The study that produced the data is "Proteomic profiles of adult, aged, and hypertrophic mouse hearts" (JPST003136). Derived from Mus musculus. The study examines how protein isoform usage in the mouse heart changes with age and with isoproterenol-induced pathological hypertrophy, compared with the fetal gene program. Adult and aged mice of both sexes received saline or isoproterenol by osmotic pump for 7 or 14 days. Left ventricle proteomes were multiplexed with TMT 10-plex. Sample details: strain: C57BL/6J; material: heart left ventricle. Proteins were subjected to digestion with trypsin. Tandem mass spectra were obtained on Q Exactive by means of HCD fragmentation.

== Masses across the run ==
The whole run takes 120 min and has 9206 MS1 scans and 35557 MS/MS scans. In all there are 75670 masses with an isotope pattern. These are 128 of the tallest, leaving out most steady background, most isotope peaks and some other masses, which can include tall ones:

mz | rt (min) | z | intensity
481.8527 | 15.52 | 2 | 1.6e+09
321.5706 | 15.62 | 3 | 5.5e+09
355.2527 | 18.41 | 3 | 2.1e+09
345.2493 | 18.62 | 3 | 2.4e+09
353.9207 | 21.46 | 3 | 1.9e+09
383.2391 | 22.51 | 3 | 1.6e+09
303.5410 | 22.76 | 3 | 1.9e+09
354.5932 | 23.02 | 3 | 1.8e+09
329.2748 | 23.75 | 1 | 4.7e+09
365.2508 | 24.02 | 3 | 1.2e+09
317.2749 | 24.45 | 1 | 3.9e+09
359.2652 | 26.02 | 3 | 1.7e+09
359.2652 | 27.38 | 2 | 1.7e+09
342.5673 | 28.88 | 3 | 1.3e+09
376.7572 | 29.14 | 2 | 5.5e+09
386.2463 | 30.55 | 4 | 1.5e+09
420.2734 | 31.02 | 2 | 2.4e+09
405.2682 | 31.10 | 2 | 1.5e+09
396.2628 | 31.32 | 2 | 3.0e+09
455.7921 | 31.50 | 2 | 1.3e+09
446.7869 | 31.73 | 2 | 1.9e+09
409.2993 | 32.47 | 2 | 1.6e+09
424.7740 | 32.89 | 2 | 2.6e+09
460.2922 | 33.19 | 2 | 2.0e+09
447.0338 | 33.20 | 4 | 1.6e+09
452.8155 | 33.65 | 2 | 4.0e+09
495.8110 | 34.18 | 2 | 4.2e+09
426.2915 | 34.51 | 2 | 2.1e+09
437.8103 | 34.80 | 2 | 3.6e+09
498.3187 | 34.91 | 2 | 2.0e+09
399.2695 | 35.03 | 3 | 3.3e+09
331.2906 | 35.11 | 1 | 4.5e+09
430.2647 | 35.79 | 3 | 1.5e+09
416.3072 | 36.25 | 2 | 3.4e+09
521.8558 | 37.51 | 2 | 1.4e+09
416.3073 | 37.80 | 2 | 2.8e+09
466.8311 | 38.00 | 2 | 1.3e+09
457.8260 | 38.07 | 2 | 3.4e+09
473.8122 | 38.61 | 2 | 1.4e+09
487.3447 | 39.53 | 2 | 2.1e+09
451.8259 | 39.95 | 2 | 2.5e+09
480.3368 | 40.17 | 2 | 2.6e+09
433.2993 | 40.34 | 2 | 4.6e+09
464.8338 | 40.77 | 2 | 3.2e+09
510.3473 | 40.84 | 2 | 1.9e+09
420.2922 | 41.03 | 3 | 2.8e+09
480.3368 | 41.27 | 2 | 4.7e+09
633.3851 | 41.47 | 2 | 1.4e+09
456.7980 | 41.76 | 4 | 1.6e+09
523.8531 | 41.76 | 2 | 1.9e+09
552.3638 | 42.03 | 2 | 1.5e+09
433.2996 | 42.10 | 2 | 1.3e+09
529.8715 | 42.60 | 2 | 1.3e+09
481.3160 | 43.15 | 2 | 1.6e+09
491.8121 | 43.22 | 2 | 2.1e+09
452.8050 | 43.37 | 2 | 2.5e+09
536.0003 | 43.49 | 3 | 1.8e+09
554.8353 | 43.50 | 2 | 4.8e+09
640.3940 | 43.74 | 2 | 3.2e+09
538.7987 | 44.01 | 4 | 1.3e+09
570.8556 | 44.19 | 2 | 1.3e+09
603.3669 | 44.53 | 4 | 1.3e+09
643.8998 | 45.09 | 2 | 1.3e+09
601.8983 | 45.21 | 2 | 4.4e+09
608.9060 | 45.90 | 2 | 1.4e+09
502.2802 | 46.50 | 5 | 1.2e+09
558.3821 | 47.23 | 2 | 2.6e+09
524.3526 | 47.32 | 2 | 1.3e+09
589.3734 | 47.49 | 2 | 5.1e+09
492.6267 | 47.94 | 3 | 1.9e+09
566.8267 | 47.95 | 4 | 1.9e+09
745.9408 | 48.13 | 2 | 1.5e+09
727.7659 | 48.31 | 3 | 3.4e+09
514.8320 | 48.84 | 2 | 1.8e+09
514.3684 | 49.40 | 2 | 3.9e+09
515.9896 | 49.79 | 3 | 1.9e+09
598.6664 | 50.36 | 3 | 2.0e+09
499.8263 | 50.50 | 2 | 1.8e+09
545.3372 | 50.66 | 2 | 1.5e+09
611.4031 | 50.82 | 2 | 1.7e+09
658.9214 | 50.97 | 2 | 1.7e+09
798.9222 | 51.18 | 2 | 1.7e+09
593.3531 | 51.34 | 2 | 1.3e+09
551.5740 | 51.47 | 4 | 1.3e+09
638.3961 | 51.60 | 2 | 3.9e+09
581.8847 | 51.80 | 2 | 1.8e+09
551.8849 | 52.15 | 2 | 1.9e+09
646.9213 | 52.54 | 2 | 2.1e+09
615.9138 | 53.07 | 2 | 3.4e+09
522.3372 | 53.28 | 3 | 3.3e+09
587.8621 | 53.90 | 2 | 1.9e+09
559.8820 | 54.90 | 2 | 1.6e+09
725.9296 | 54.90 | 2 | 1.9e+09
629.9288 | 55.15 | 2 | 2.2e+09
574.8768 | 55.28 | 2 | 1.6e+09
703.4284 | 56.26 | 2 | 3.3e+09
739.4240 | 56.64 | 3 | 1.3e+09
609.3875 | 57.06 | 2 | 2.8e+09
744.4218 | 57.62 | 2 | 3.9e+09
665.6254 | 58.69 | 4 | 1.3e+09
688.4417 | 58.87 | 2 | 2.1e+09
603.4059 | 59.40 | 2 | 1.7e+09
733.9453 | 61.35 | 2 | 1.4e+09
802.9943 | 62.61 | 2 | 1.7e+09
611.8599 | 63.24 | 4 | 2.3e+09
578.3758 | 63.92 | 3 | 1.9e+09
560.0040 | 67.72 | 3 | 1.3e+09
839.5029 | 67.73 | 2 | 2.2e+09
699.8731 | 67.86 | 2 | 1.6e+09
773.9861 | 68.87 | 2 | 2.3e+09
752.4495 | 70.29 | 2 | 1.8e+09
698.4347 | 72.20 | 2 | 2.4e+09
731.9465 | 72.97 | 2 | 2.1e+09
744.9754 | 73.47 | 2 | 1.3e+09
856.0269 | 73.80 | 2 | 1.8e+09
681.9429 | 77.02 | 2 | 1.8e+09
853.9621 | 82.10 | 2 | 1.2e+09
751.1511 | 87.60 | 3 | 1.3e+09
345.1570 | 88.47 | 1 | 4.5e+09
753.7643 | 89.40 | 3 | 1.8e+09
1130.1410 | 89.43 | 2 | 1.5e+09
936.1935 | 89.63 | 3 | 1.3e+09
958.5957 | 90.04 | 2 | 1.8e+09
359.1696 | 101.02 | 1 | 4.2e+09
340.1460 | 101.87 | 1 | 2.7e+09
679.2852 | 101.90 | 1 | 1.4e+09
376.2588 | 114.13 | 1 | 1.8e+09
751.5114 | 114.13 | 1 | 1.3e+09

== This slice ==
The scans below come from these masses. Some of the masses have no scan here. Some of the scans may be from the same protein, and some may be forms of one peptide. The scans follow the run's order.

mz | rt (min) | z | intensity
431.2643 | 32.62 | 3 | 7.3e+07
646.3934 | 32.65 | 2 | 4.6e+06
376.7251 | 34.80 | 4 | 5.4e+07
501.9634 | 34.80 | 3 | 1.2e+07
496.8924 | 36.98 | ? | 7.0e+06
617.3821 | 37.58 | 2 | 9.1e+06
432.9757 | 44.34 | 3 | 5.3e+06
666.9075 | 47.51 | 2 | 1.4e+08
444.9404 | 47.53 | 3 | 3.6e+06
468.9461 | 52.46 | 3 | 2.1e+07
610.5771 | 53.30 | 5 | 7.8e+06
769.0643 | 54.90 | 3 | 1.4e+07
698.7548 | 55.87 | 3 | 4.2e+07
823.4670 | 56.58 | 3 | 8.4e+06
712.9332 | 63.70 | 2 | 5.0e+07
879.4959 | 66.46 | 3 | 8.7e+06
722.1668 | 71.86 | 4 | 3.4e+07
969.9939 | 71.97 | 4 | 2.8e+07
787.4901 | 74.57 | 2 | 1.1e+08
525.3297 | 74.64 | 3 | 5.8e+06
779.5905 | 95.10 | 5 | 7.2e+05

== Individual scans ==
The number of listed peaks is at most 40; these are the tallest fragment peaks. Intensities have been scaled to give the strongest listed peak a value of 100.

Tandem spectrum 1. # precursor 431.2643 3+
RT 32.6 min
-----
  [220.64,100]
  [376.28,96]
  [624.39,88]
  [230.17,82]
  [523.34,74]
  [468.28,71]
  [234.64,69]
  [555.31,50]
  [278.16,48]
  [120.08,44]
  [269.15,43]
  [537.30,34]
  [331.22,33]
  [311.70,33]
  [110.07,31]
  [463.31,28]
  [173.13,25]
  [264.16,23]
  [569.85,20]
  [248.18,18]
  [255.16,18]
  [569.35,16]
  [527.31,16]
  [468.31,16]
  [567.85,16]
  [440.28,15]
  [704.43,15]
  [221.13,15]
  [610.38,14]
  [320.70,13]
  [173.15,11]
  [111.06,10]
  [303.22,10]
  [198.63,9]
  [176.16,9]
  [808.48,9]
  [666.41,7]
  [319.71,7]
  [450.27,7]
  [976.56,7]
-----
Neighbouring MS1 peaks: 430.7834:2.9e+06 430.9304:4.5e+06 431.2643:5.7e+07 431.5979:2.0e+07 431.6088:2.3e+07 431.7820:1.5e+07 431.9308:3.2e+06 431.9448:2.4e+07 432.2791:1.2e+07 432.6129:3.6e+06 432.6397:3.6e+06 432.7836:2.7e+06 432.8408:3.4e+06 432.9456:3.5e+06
Assigned peaks: 376.28 is y1 +K(+229.16), 523.34 is y2 +F, 624.39 is y3 +T, 331.22 is b1 +(+229.16)-T, 468.28 is b2 +H, 234.64 is b2^2, 555.31 is b3 +S, 278.16 is b3^2, 450.27 is b2-H2O, 537.30 is b3-H2O, 269.15 is b3-H2O^2, 303.22 is a1, 440.28 is a2, 527.31 is a3, 110.07 is immonium H, 120.08 is immonium F, 230.17 is whole tag
Putative peptide: (+229.16)-THSITFK(+229.16)
Conf.: confident, 99%
Source protein: Titin (Ttn, A2ASS6)

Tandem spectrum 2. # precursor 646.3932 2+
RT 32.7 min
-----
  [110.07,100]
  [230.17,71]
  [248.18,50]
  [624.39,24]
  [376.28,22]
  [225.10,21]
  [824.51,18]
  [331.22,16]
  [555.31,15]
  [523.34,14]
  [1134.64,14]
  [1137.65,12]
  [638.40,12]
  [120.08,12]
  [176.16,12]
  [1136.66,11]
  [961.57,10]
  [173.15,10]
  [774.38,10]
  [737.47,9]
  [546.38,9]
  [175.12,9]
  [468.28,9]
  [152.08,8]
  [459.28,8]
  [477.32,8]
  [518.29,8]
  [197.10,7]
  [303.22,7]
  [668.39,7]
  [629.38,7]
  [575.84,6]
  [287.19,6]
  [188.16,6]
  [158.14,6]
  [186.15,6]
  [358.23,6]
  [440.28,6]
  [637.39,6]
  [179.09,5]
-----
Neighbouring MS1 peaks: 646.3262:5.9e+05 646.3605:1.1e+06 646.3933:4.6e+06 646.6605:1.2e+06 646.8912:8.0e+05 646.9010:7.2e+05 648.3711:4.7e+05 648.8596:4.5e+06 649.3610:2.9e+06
The same neutral mass as scan 1, at another charge and at about the same time. Recurring here: that scan's b1, b2, b3, y1, y2 and y3.
Assigned peaks: 376.28 is y1 +K(+229.16), 523.34 is y2 +F, 624.39 is y3 +T, 737.47 is y4 +I, 824.51 is y5 +S, 961.57 is y6 +H, 331.22 is b1 +(+229.16)-T, 468.28 is b2 +H, 555.31 is b3 +S, 668.39 is b4 +I, 303.22 is a1, 440.28 is a2, 637.39 is precursor-H2O^2, 197.10 is int. HS-CO, 225.10 is int. HS, 110.07 is immonium H, 120.08 is immonium F, 230.17 is whole tag
Putative peptide: (+229.16)-THSITFK(+229.16)
Conf.: confident, 99%
Source protein: Titin (Ttn, A2ASS6)

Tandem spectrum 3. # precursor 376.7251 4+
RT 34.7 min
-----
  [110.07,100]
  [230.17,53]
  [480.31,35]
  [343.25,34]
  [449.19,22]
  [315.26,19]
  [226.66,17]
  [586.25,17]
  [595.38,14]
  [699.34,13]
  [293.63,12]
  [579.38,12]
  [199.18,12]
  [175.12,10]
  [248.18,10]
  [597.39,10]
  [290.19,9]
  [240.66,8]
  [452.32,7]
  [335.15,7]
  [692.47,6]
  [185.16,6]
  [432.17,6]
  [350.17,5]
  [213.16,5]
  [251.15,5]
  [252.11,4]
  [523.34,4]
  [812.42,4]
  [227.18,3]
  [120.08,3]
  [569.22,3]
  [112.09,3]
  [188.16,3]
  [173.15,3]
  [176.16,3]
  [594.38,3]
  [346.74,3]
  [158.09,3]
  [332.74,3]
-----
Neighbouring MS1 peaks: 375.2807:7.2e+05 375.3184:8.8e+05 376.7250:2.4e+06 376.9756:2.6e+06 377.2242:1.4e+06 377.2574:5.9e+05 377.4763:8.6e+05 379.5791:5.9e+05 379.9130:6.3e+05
Assigned peaks: 175.12 is y1 +R, 335.15 is y2 +C(+57.02), 449.19 is y3 +N, 586.25 is y4 +H, 293.63 is y4^2, 699.34 is y5 +L, 350.17 is y5^2, 812.42 is y6 +I, 343.25 is b1 +(+229.16)-I, 480.31 is b2 +H, 240.66 is b2^2, 579.38 is b3 +V, 290.19 is b3^2, 692.47 is b4 +L, 346.74 is b4^2, 158.09 is y1-NH3, 432.17 is y3-NH3, 569.22 is y4-NH3, 315.26 is a1, 452.32 is a2, 185.16 is int. VL-CO, 199.18 is int. LI-CO, 213.16 is int. VL, 227.18 is int. LI, 251.15 is int. LH, 252.11 is int. HN, 110.07 is immonium H, 112.09 is immonium R-NH3, 230.17 is whole tag
Putative peptide: (+229.16)-IHVLILHNC(+57.02)R
Conf.: confident, 99%
Source protein: Titin (Ttn, A2ASS6)

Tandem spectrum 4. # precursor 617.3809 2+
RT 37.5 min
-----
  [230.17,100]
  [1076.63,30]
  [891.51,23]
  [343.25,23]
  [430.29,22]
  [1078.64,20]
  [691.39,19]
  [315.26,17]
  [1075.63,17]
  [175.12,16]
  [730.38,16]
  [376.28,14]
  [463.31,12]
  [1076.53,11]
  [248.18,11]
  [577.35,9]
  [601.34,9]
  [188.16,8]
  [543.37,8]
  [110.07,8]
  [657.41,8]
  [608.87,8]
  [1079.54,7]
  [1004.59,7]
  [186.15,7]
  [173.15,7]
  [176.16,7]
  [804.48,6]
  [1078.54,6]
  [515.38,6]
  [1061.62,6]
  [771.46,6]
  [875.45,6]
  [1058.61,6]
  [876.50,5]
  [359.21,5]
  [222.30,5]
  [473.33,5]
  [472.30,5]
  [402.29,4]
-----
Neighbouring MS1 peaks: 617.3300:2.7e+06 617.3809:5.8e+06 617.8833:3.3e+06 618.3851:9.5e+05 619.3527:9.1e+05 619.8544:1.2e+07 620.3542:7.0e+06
Assigned peaks: 376.28 is y1 +K(+229.16), 463.31 is y2 +S, 577.35 is y3 +N, 691.39 is y4 +N, 804.48 is y5 +I, 891.51 is y6 +S, 343.25 is b1 +(+229.16)-L, 430.29 is b2 +S, 543.37 is b3 +I, 657.41 is b4 +N, 771.46 is b5 +N, 315.26 is a1, 402.29 is a2, 515.38 is a3, 608.87 is precursor-NH3^2, 230.17 is whole tag
Putative peptide: (+229.16)-LSINNSK(+229.16)
Conf.: confident, 98%
Source protein: Titin (Ttn, A2ASS6)

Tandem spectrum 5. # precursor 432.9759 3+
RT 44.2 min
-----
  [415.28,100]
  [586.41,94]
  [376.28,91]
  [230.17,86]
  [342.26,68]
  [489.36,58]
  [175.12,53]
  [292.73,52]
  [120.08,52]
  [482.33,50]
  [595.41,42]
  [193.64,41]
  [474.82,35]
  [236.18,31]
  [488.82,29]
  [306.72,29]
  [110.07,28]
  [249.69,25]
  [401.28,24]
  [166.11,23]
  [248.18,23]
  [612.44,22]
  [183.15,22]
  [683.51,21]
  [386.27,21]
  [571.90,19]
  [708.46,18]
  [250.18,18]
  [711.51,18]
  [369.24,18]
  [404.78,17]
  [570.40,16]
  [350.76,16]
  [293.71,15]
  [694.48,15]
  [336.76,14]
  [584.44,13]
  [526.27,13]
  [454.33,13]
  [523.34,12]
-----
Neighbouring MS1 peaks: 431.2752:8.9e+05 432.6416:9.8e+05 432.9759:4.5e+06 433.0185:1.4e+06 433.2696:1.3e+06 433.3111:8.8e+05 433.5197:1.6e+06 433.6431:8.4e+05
Assigned peaks: 376.28 is y1 +K(+229.16), 489.36 is y2 +L, 586.41 is y3 +P, 293.71 is y3^2, 386.27 is b1 +(+229.16)-R, 193.64 is b1^2, 250.18 is b2^2 +I, 612.44 is b3 +I, 306.72 is b3^2, 711.51 is b4 +V, 404.78 is b5^2 +P, 482.33 is b2-NH3, 595.41 is b3-NH3, 694.48 is b4-NH3, 584.44 is a3, 683.51 is a4, 230.17 is whole tag
Putative peptide: (+229.16)-RIIVPLK(+229.16)
Conf.: confident, 99%
Source protein: Titin (Ttn, A2ASS6)

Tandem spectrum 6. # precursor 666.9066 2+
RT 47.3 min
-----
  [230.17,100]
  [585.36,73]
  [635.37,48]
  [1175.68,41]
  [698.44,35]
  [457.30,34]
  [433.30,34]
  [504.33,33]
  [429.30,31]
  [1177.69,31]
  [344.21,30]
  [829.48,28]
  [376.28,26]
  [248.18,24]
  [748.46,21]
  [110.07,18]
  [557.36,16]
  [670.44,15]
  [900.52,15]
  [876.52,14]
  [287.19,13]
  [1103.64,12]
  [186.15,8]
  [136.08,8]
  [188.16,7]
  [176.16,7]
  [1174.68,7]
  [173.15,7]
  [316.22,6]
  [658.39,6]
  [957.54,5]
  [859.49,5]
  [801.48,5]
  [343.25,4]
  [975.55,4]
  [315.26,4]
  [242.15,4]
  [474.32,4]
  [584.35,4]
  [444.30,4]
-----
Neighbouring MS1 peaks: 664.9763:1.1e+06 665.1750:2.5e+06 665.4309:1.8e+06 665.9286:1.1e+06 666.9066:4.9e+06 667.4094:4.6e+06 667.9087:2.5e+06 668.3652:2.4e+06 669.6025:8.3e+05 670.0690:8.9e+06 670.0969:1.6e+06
Assigned peaks: 376.28 is y1 +K(+229.16), 433.30 is y2 +G, 504.33 is y3 +A, 635.37 is y4 +M, 748.46 is y5 +I, 876.52 is y6 +Q, 287.19 is b1 +(+229.16)-G, 344.21 is b2 +G, 457.30 is b3 +I, 585.36 is b4 +Q, 698.44 is b5 +I, 829.48 is b6 +M, 900.52 is b7 +A, 957.54 is b8 +G, 859.49 is y6-NH3, 316.22 is a2, 429.30 is a3, 557.36 is a4, 670.44 is a5, 801.48 is a6, 658.39 is precursor-NH3^2, 242.15 is int. IQ, 230.17 is whole tag
Putative peptide: (+229.16)-GGIQIMAGK(+229.16)
Conf.: confident, 99%
Source protein: Titin (Ttn, A2ASS6)

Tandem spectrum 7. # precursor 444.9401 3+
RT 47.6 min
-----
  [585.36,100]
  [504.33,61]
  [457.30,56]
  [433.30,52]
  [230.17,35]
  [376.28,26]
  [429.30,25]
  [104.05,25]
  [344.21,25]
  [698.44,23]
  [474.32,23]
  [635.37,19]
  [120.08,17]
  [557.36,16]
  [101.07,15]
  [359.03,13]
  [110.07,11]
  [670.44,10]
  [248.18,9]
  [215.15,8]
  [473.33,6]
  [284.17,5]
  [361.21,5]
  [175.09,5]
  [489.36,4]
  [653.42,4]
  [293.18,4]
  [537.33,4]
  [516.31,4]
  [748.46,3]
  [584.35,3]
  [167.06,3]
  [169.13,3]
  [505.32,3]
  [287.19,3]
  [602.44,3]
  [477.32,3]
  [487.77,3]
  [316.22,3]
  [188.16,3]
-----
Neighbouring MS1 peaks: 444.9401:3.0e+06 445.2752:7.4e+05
The same neutral mass as scan 6, at another charge and at about the same time. Recurring here: that scan's b3, b4, b5, y1, y2, y3, y4 and y5.
Assigned peaks: 376.28 is y1 +K(+229.16), 433.30 is y2 +G, 504.33 is y3 +A, 635.37 is y4 +M, 748.46 is y5 +I, 287.19 is b1 +(+229.16)-G, 344.21 is b2 +G, 457.30 is b3 +I, 585.36 is b4 +Q, 698.44 is b5 +I, 316.22 is a2, 429.30 is a3, 557.36 is a4, 670.44 is a5, 101.07 is immonium Q, 104.05 is immonium M, 230.17 is whole tag
Putative peptide: (+229.16)-GGIQIMAGK(+229.16)
Conf.: confident, 99%
Source protein: Titin (Ttn, A2ASS6)

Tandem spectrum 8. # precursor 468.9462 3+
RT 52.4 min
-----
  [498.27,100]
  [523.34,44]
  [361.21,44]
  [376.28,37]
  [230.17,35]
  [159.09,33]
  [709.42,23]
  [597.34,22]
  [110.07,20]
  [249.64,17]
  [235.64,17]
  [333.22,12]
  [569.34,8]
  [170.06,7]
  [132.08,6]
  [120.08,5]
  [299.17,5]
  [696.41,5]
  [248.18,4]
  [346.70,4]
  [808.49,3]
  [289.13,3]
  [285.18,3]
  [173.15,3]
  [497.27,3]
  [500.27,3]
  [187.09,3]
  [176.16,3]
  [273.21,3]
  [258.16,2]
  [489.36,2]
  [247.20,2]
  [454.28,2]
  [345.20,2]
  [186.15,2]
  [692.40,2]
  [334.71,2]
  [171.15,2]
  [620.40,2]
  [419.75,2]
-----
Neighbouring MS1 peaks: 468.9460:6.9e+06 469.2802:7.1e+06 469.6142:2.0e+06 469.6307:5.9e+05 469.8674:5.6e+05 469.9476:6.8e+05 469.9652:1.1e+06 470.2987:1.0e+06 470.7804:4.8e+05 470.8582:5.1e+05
Assigned peaks: 376.28 is y1 +K(+229.16), 523.34 is y2 +F, 709.42 is y3 +W, 808.49 is y4 +V, 454.28 is y5^2 +V, 361.21 is b1 +(+229.16)-M, 498.27 is b2 +H, 249.64 is b2^2, 597.34 is b3 +V, 299.17 is b3^2, 696.41 is b4 +V, 692.40 is y3-NH3, 346.70 is y3-NH3^2, 333.22 is a1, 569.34 is a3, 110.07 is immonium H, 120.08 is immonium F, 159.09 is immonium W, 230.17 is whole tag
Putative peptide: (+229.16)-MHVVWFK(+229.16)
Conf.: confident, 99%
Source protein: Titin (Ttn, A2ASS6)

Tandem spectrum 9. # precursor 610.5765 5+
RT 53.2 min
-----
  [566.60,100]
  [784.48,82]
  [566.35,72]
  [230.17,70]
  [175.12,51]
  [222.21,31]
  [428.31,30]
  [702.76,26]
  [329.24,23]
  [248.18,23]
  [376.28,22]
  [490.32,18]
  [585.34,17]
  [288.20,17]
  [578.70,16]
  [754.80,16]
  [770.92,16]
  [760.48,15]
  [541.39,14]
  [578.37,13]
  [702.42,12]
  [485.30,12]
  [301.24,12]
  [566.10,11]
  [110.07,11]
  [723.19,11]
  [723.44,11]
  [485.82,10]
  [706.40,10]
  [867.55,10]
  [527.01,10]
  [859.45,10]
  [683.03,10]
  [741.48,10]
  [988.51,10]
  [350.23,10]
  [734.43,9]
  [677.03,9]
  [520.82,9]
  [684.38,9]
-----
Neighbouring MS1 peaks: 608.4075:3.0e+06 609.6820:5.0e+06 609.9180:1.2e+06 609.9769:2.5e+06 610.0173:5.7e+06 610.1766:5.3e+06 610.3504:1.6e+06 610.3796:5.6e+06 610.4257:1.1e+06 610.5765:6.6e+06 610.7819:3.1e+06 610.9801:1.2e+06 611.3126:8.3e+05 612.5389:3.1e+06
Assigned peaks: 175.12 is y1 +R, 485.82 is y6^2, 741.48 is y9^2 +PGK(+229.16), 527.01 is y10^3 +P, 578.37 is y12^3 +PG, 754.80 is y16^3, 329.24 is b1 +(+229.16)-V, 428.31 is b2 +V, 541.39 is b3 +I, 784.48 is b5 +QD, 734.43 is b11^2, 301.24 is a1, 684.38 is int. PYRLPG, 230.17 is whole tag, 578.70 is y12^3 13C
Putative peptide: (+229.16)-VVIQDPYRLPGPPGK(+229.16)PK(+229.16)VLER isolated at M+3
Conf.: fairly confident, 90%
Source protein: Titin (Ttn, A2ASS6)

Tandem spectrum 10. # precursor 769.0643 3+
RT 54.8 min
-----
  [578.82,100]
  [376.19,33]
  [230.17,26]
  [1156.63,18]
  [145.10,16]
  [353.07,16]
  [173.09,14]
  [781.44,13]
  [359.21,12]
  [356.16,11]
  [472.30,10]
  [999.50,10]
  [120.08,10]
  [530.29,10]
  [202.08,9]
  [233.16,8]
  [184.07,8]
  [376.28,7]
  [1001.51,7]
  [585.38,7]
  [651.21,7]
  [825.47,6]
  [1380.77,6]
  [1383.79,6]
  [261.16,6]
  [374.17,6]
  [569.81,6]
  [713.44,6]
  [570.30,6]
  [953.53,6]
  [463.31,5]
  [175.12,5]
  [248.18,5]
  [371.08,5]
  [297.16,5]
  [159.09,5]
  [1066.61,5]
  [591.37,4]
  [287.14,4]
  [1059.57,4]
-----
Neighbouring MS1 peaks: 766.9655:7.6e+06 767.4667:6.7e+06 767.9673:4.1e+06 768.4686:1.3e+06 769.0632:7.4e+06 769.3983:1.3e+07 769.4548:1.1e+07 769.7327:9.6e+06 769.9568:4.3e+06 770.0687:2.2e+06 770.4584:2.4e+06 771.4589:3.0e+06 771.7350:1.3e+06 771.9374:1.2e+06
Assigned peaks: 175.12 is y1 +R, 376.19 is y4 +GGS, 1059.57 is y8, 530.29 is y8^2, 1156.63 is y9 +P, 578.82 is y9^2, 173.09 is b2 +TA, 287.14 is b3 +N, 374.17 is b4 +S, 569.81 is y9-H2O^2, 570.30 is y9-NH3^2, 1001.51 is y16-NH3^2, 356.16 is b4-H2O, 145.10 is a2, 184.07 is int. NS-H2O, 202.08 is int. NS, 233.16 is int. IF-CO, 261.16 is int. IF, 781.44 is int. PPK(+229.16)ND, 120.08 is immonium F, 159.09 is immonium W, 230.17 is whole tag
Putative peptide: TANSIFLTWDPPK(+229.16)NDGGSR
Conf.: fairly confident, 90%
Source protein: Titin (Ttn, A2ASS6)

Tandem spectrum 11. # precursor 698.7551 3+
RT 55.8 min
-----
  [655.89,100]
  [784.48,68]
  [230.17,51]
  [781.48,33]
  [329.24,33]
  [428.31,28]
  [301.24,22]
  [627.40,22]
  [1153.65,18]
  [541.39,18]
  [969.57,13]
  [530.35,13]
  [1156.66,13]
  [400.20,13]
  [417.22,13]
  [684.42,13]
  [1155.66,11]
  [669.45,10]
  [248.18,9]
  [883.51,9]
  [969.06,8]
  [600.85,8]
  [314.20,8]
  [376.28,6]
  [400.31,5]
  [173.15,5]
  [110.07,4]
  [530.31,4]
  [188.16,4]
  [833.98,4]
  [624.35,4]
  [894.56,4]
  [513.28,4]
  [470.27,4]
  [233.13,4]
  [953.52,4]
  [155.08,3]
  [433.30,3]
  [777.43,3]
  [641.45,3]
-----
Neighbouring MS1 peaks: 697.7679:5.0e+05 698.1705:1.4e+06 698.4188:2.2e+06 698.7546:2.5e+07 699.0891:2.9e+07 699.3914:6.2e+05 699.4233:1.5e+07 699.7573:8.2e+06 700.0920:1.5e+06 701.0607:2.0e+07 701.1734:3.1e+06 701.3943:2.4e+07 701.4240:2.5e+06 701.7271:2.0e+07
Assigned peaks: 376.28 is y1 +K(+229.16), 433.30 is y2 +G, 530.35 is y3 +P, 627.40 is y4 +P, 314.20 is y4^2, 684.42 is y5 +G, 781.48 is y6 +P, 894.56 is y7 +L, 655.89 is y10^2 +PYR, 777.43 is y12^2 +QD, 833.98 is y13^2 +I, 883.51 is y14^2 +V, 329.24 is b1 +(+229.16)-V, 428.31 is b2 +V, 541.39 is b3 +I, 669.45 is b4 +Q, 784.48 is b5 +D, 600.85 is b8^2 +PYR, 301.24 is a1, 400.31 is a2, 641.45 is a4, 155.08 is int. PG, 417.22 is int. PYR, 530.31 is int. PYRL, 230.17 is whole tag
Putative peptide: (+229.16)-VVIQDPYRLPGPPGK(+229.16)
Conf.: confident, 99%
Source protein: Titin (Ttn, A2ASS6)

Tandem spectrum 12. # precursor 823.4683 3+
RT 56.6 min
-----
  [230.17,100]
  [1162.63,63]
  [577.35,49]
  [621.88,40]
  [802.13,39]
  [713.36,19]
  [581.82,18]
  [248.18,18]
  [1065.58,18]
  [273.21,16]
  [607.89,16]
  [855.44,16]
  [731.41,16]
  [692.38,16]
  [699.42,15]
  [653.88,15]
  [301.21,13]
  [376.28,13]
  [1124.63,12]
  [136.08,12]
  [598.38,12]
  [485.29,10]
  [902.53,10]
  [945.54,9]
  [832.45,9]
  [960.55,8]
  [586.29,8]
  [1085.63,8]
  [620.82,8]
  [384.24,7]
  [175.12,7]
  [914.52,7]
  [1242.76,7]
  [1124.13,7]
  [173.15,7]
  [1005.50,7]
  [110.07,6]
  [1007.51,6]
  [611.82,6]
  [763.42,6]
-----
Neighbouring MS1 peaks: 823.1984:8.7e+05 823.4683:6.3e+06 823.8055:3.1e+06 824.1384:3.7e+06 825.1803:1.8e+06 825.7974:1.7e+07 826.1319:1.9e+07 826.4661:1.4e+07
Assigned peaks: 376.28 is y1 +K(+229.16), 577.35 is y4 +GGS, 692.38 is y5 +D, 855.44 is y6 +Y, 1065.58 is y8 +PL, 1162.63 is y9 +P, 581.82 is y9^2, 960.55 is y13^2, 301.21 is b1 +(+229.16)-A, 763.42 is b5, 653.88 is b7^2 +WK(+229.16), 384.24 is b2-CH4SO, 485.29 is b3-CH4SO, 598.38 is b4-CH4SO, 699.42 is b5-CH4SO, 1242.76 is b7-CH4SO, 273.21 is a1, 802.13 is precursor-CH4SO^3, 586.29 is int. PPLYD, 136.08 is immonium Y, 230.17 is whole tag
Putative peptide: (+229.16)-AM(+15.99)TITWK(+229.16)PPLYDGGSK(+229.16)
Conf.: confident, 99%
Source protein: Titin (Ttn, A2ASS6)

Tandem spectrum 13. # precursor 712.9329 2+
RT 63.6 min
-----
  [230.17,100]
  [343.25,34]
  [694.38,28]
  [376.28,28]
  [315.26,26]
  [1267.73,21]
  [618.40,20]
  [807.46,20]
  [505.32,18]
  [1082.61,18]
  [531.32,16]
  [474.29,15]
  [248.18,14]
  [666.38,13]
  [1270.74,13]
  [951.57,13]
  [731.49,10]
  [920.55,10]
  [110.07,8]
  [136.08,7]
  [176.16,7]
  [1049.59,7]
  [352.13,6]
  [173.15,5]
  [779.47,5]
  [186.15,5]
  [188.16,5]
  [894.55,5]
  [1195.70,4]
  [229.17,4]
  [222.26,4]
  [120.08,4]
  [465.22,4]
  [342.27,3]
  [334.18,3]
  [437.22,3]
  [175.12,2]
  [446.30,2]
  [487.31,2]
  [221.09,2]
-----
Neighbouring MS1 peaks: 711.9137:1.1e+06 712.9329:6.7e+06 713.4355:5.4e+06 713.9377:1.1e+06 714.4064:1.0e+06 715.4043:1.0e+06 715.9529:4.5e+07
Assigned peaks: 376.28 is y1 +K(+229.16), 505.32 is y2 +E, 618.40 is y3 +I, 731.49 is y4 +I, 894.55 is y5 +Y, 951.57 is y6 +G, 1082.61 is y7 +M, 343.25 is b1 +(+229.16)-I, 474.29 is b2 +M, 531.32 is b3 +G, 694.38 is b4 +Y, 807.46 is b5 +I, 920.55 is b6 +I, 1049.59 is b7 +E, 487.31 is y2-H2O, 315.26 is a1, 446.30 is a2, 666.38 is a4, 779.47 is a5, 221.09 is int. GY, 334.18 is int. GYI, 352.13 is int. MGY, 465.22 is int. MGYI, 136.08 is immonium Y, 230.17 is whole tag
Putative peptide: (+229.16)-IMGYIIEK(+229.16)
Conf.: confident, 99%
Source protein: Titin (Ttn, A2ASS6)

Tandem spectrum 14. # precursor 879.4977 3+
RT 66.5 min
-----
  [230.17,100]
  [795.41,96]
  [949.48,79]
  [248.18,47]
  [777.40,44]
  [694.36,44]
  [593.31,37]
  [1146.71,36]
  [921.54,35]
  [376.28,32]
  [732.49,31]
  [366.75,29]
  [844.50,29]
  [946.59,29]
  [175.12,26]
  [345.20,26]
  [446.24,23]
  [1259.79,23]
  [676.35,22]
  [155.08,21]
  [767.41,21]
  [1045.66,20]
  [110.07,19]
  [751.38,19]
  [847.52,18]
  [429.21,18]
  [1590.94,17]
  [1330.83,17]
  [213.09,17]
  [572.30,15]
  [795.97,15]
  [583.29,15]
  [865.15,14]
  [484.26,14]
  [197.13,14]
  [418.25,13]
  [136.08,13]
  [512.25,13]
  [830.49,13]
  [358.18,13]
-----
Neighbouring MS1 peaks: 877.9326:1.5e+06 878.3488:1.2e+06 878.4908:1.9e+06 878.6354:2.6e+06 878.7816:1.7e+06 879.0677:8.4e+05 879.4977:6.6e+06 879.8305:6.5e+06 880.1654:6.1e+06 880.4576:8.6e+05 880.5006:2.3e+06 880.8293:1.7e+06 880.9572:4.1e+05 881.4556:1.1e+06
Assigned peaks: 175.12 is y1 +R, 732.49 is y4 +VTK(+229.16), 366.75 is y4^2, 847.52 is y5 +D, 946.59 is y6 +V, 1045.66 is y7 +V, 1146.71 is y8 +T, 1259.79 is y9 +L, 1330.83 is y10 +A, 1590.94 is y12 +PY, 795.97 is y12^2, 844.50 is y13^2 +P, 921.54 is y15^2 +PG, 345.20 is b1 +(+229.16)-D, 446.24 is b2 +T, 593.31 is b3 +F, 694.36 is b4 +T, 795.41 is b5 +T, 949.48 is b7 +PG, 830.49 is y5-NH3, 676.35 is b4-H2O, 777.40 is b5-H2O, 418.25 is a2, 767.41 is a5, 155.08 is int. PG, 358.18 is int. PPY, 429.21 is int. PPYA, 512.25 is int. PGPPY, 583.29 is int. PGPPYA, 136.08 is immonium Y, 230.17 is whole tag
Putative peptide: (+229.16)-DTFTTPGPPYALTVVDVTK(+229.16)R
Conf.: confident, 99%
Source protein: Titin (Ttn, A2ASS6)

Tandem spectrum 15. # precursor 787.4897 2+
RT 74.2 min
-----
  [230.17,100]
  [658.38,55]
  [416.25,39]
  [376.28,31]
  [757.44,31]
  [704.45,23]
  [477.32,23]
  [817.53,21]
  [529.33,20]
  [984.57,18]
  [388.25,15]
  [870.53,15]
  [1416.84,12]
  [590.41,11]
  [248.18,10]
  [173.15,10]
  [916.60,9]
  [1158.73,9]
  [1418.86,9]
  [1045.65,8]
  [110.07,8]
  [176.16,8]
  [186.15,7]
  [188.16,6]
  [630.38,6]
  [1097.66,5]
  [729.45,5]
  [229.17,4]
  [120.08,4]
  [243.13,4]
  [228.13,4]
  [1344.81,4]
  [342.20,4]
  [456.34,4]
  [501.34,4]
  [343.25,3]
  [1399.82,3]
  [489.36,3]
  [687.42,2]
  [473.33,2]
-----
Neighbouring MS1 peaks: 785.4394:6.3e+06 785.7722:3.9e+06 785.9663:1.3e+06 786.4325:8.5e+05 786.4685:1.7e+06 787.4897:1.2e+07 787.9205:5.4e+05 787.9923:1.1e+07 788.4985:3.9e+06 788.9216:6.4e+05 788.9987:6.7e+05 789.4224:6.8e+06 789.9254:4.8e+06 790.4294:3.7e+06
Assigned peaks: 376.28 is y1 +K(+229.16), 477.32 is y2 +T, 590.41 is y3 +I, 704.45 is y4 +N, 817.53 is y5 +I, 916.60 is y6 +V, 1045.65 is y7 +E, 1158.73 is y8 +L, 416.25 is b1 +(+229.16)-W, 529.33 is b2 +L, 658.38 is b3 +E, 757.44 is b4 +V, 870.53 is b5 +I, 984.57 is b6 +N, 1097.66 is b7 +I, 687.42 is y4-NH3, 388.25 is a1, 501.34 is a2, 630.38 is a3, 729.45 is a4, 228.13 is int. IN, 243.13 is int. LE, 342.20 is int. LEV, 230.17 is whole tag
Putative peptide: (+229.16)-WLEVINITK(+229.16)
Conf.: confident, 99%
Source protein: Titin (Ttn, A2ASS6)

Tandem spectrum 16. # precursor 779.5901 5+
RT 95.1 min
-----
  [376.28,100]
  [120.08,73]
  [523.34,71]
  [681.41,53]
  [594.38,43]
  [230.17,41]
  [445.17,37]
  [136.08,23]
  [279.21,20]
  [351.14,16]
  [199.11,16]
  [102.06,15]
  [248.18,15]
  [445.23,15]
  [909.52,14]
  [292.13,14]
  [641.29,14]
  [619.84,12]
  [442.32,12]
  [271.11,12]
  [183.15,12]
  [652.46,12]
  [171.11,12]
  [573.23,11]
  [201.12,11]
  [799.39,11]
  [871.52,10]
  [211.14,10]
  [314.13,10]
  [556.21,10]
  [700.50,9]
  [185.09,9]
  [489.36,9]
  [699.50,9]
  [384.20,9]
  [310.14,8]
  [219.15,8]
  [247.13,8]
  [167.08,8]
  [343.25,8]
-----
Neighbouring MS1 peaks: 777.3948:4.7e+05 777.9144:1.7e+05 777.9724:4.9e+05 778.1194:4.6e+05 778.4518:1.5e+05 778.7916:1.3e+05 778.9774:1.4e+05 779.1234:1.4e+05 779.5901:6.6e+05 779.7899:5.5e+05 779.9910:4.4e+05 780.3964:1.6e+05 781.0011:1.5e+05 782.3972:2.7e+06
Assigned peaks: 376.28 is y1 +K(+229.16), 523.34 is y2 +F, 594.38 is y3 +A, 681.41 is y4 +S, 909.52 is y6 +DL, 619.84 is y9^2 +PTM, 799.39 is b9, 167.08 is int. PS-H2O, 171.11 is int. LG, 183.15 is int. PL-CO, 185.09 is int. PS, 199.11 is int. PT, 201.12 is int. LS, 211.14 is int. PL, 314.13 is int. PSE, 445.17 is int. PTMD, 102.06 is immonium E, 120.08 is immonium F, 230.17 is whole tag
Putative peptide: VSAENAAGVSDPSEILGPLTADDAFVEPTMDLSAFK(+229.16)
Conf.: tentative, 60%
Runners-up: something unlisted [tentative, 40%]
Source protein: Titin (Ttn, A2ASS6), if the peptide is right

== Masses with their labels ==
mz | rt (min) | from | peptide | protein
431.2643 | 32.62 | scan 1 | (+229.16)-THSITFK(+229.16) | Ttn
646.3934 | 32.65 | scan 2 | (+229.16)-THSITFK(+229.16) | Ttn
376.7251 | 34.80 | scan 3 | (+229.16)-IHVLILHNC(+57.02)R | Ttn
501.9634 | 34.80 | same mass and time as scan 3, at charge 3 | (+229.16)-IHVLILHNC(+57.02)R | Ttn
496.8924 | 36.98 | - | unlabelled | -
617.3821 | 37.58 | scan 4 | (+229.16)-LSINNSK(+229.16) | Ttn
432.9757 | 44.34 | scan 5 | (+229.16)-RIIVPLK(+229.16) | Ttn
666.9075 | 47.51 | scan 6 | (+229.16)-GGIQIMAGK(+229.16) | Ttn
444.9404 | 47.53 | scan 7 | (+229.16)-GGIQIMAGK(+229.16) | Ttn
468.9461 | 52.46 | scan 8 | (+229.16)-MHVVWFK(+229.16) | Ttn
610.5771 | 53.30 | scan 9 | (+229.16)-VVIQDPYRLPGPPGK(+229.16)PK(+229.16)VLER isolated at M+3 | Ttn
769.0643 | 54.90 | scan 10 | TANSIFLTWDPPK(+229.16)NDGGSR | Ttn
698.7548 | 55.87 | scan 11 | (+229.16)-VVIQDPYRLPGPPGK(+229.16) | Ttn
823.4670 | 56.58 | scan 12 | (+229.16)-AM(+15.99)TITWK(+229.16)PPLYDGGSK(+229.16) | Ttn
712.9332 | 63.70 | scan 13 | (+229.16)-IMGYIIEK(+229.16) | Ttn
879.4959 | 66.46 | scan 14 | (+229.16)-DTFTTPGPPYALTVVDVTK(+229.16)R | Ttn
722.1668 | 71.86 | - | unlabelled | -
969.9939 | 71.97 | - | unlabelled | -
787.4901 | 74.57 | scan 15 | (+229.16)-WLEVINITK(+229.16) | Ttn
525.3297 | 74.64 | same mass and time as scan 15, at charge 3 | (+229.16)-WLEVINITK(+229.16) | Ttn
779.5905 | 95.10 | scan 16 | VSAENAAGVSDPSEILGPLTADDAFVEPTMDLSAFK(+229.16) (uncertain) | Ttn, if the peptide is right

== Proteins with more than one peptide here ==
- Scans 1, 2, 3, 4, 5, 6, 7, 8, 9, 10, 11, 12, 13, 14 and 15: 13 peptides of Titin (Ttn, A2ASS6). These scans cover residues 13391-13397, 13771-13777, 13949-13958, 14430-14436, 15389-15407, 15878-15886, 15968-15987, 16384-16407, 16543-16549, 16901-16909 and 17379-17399 of its 35213 residues. Scan 16 may belong here too.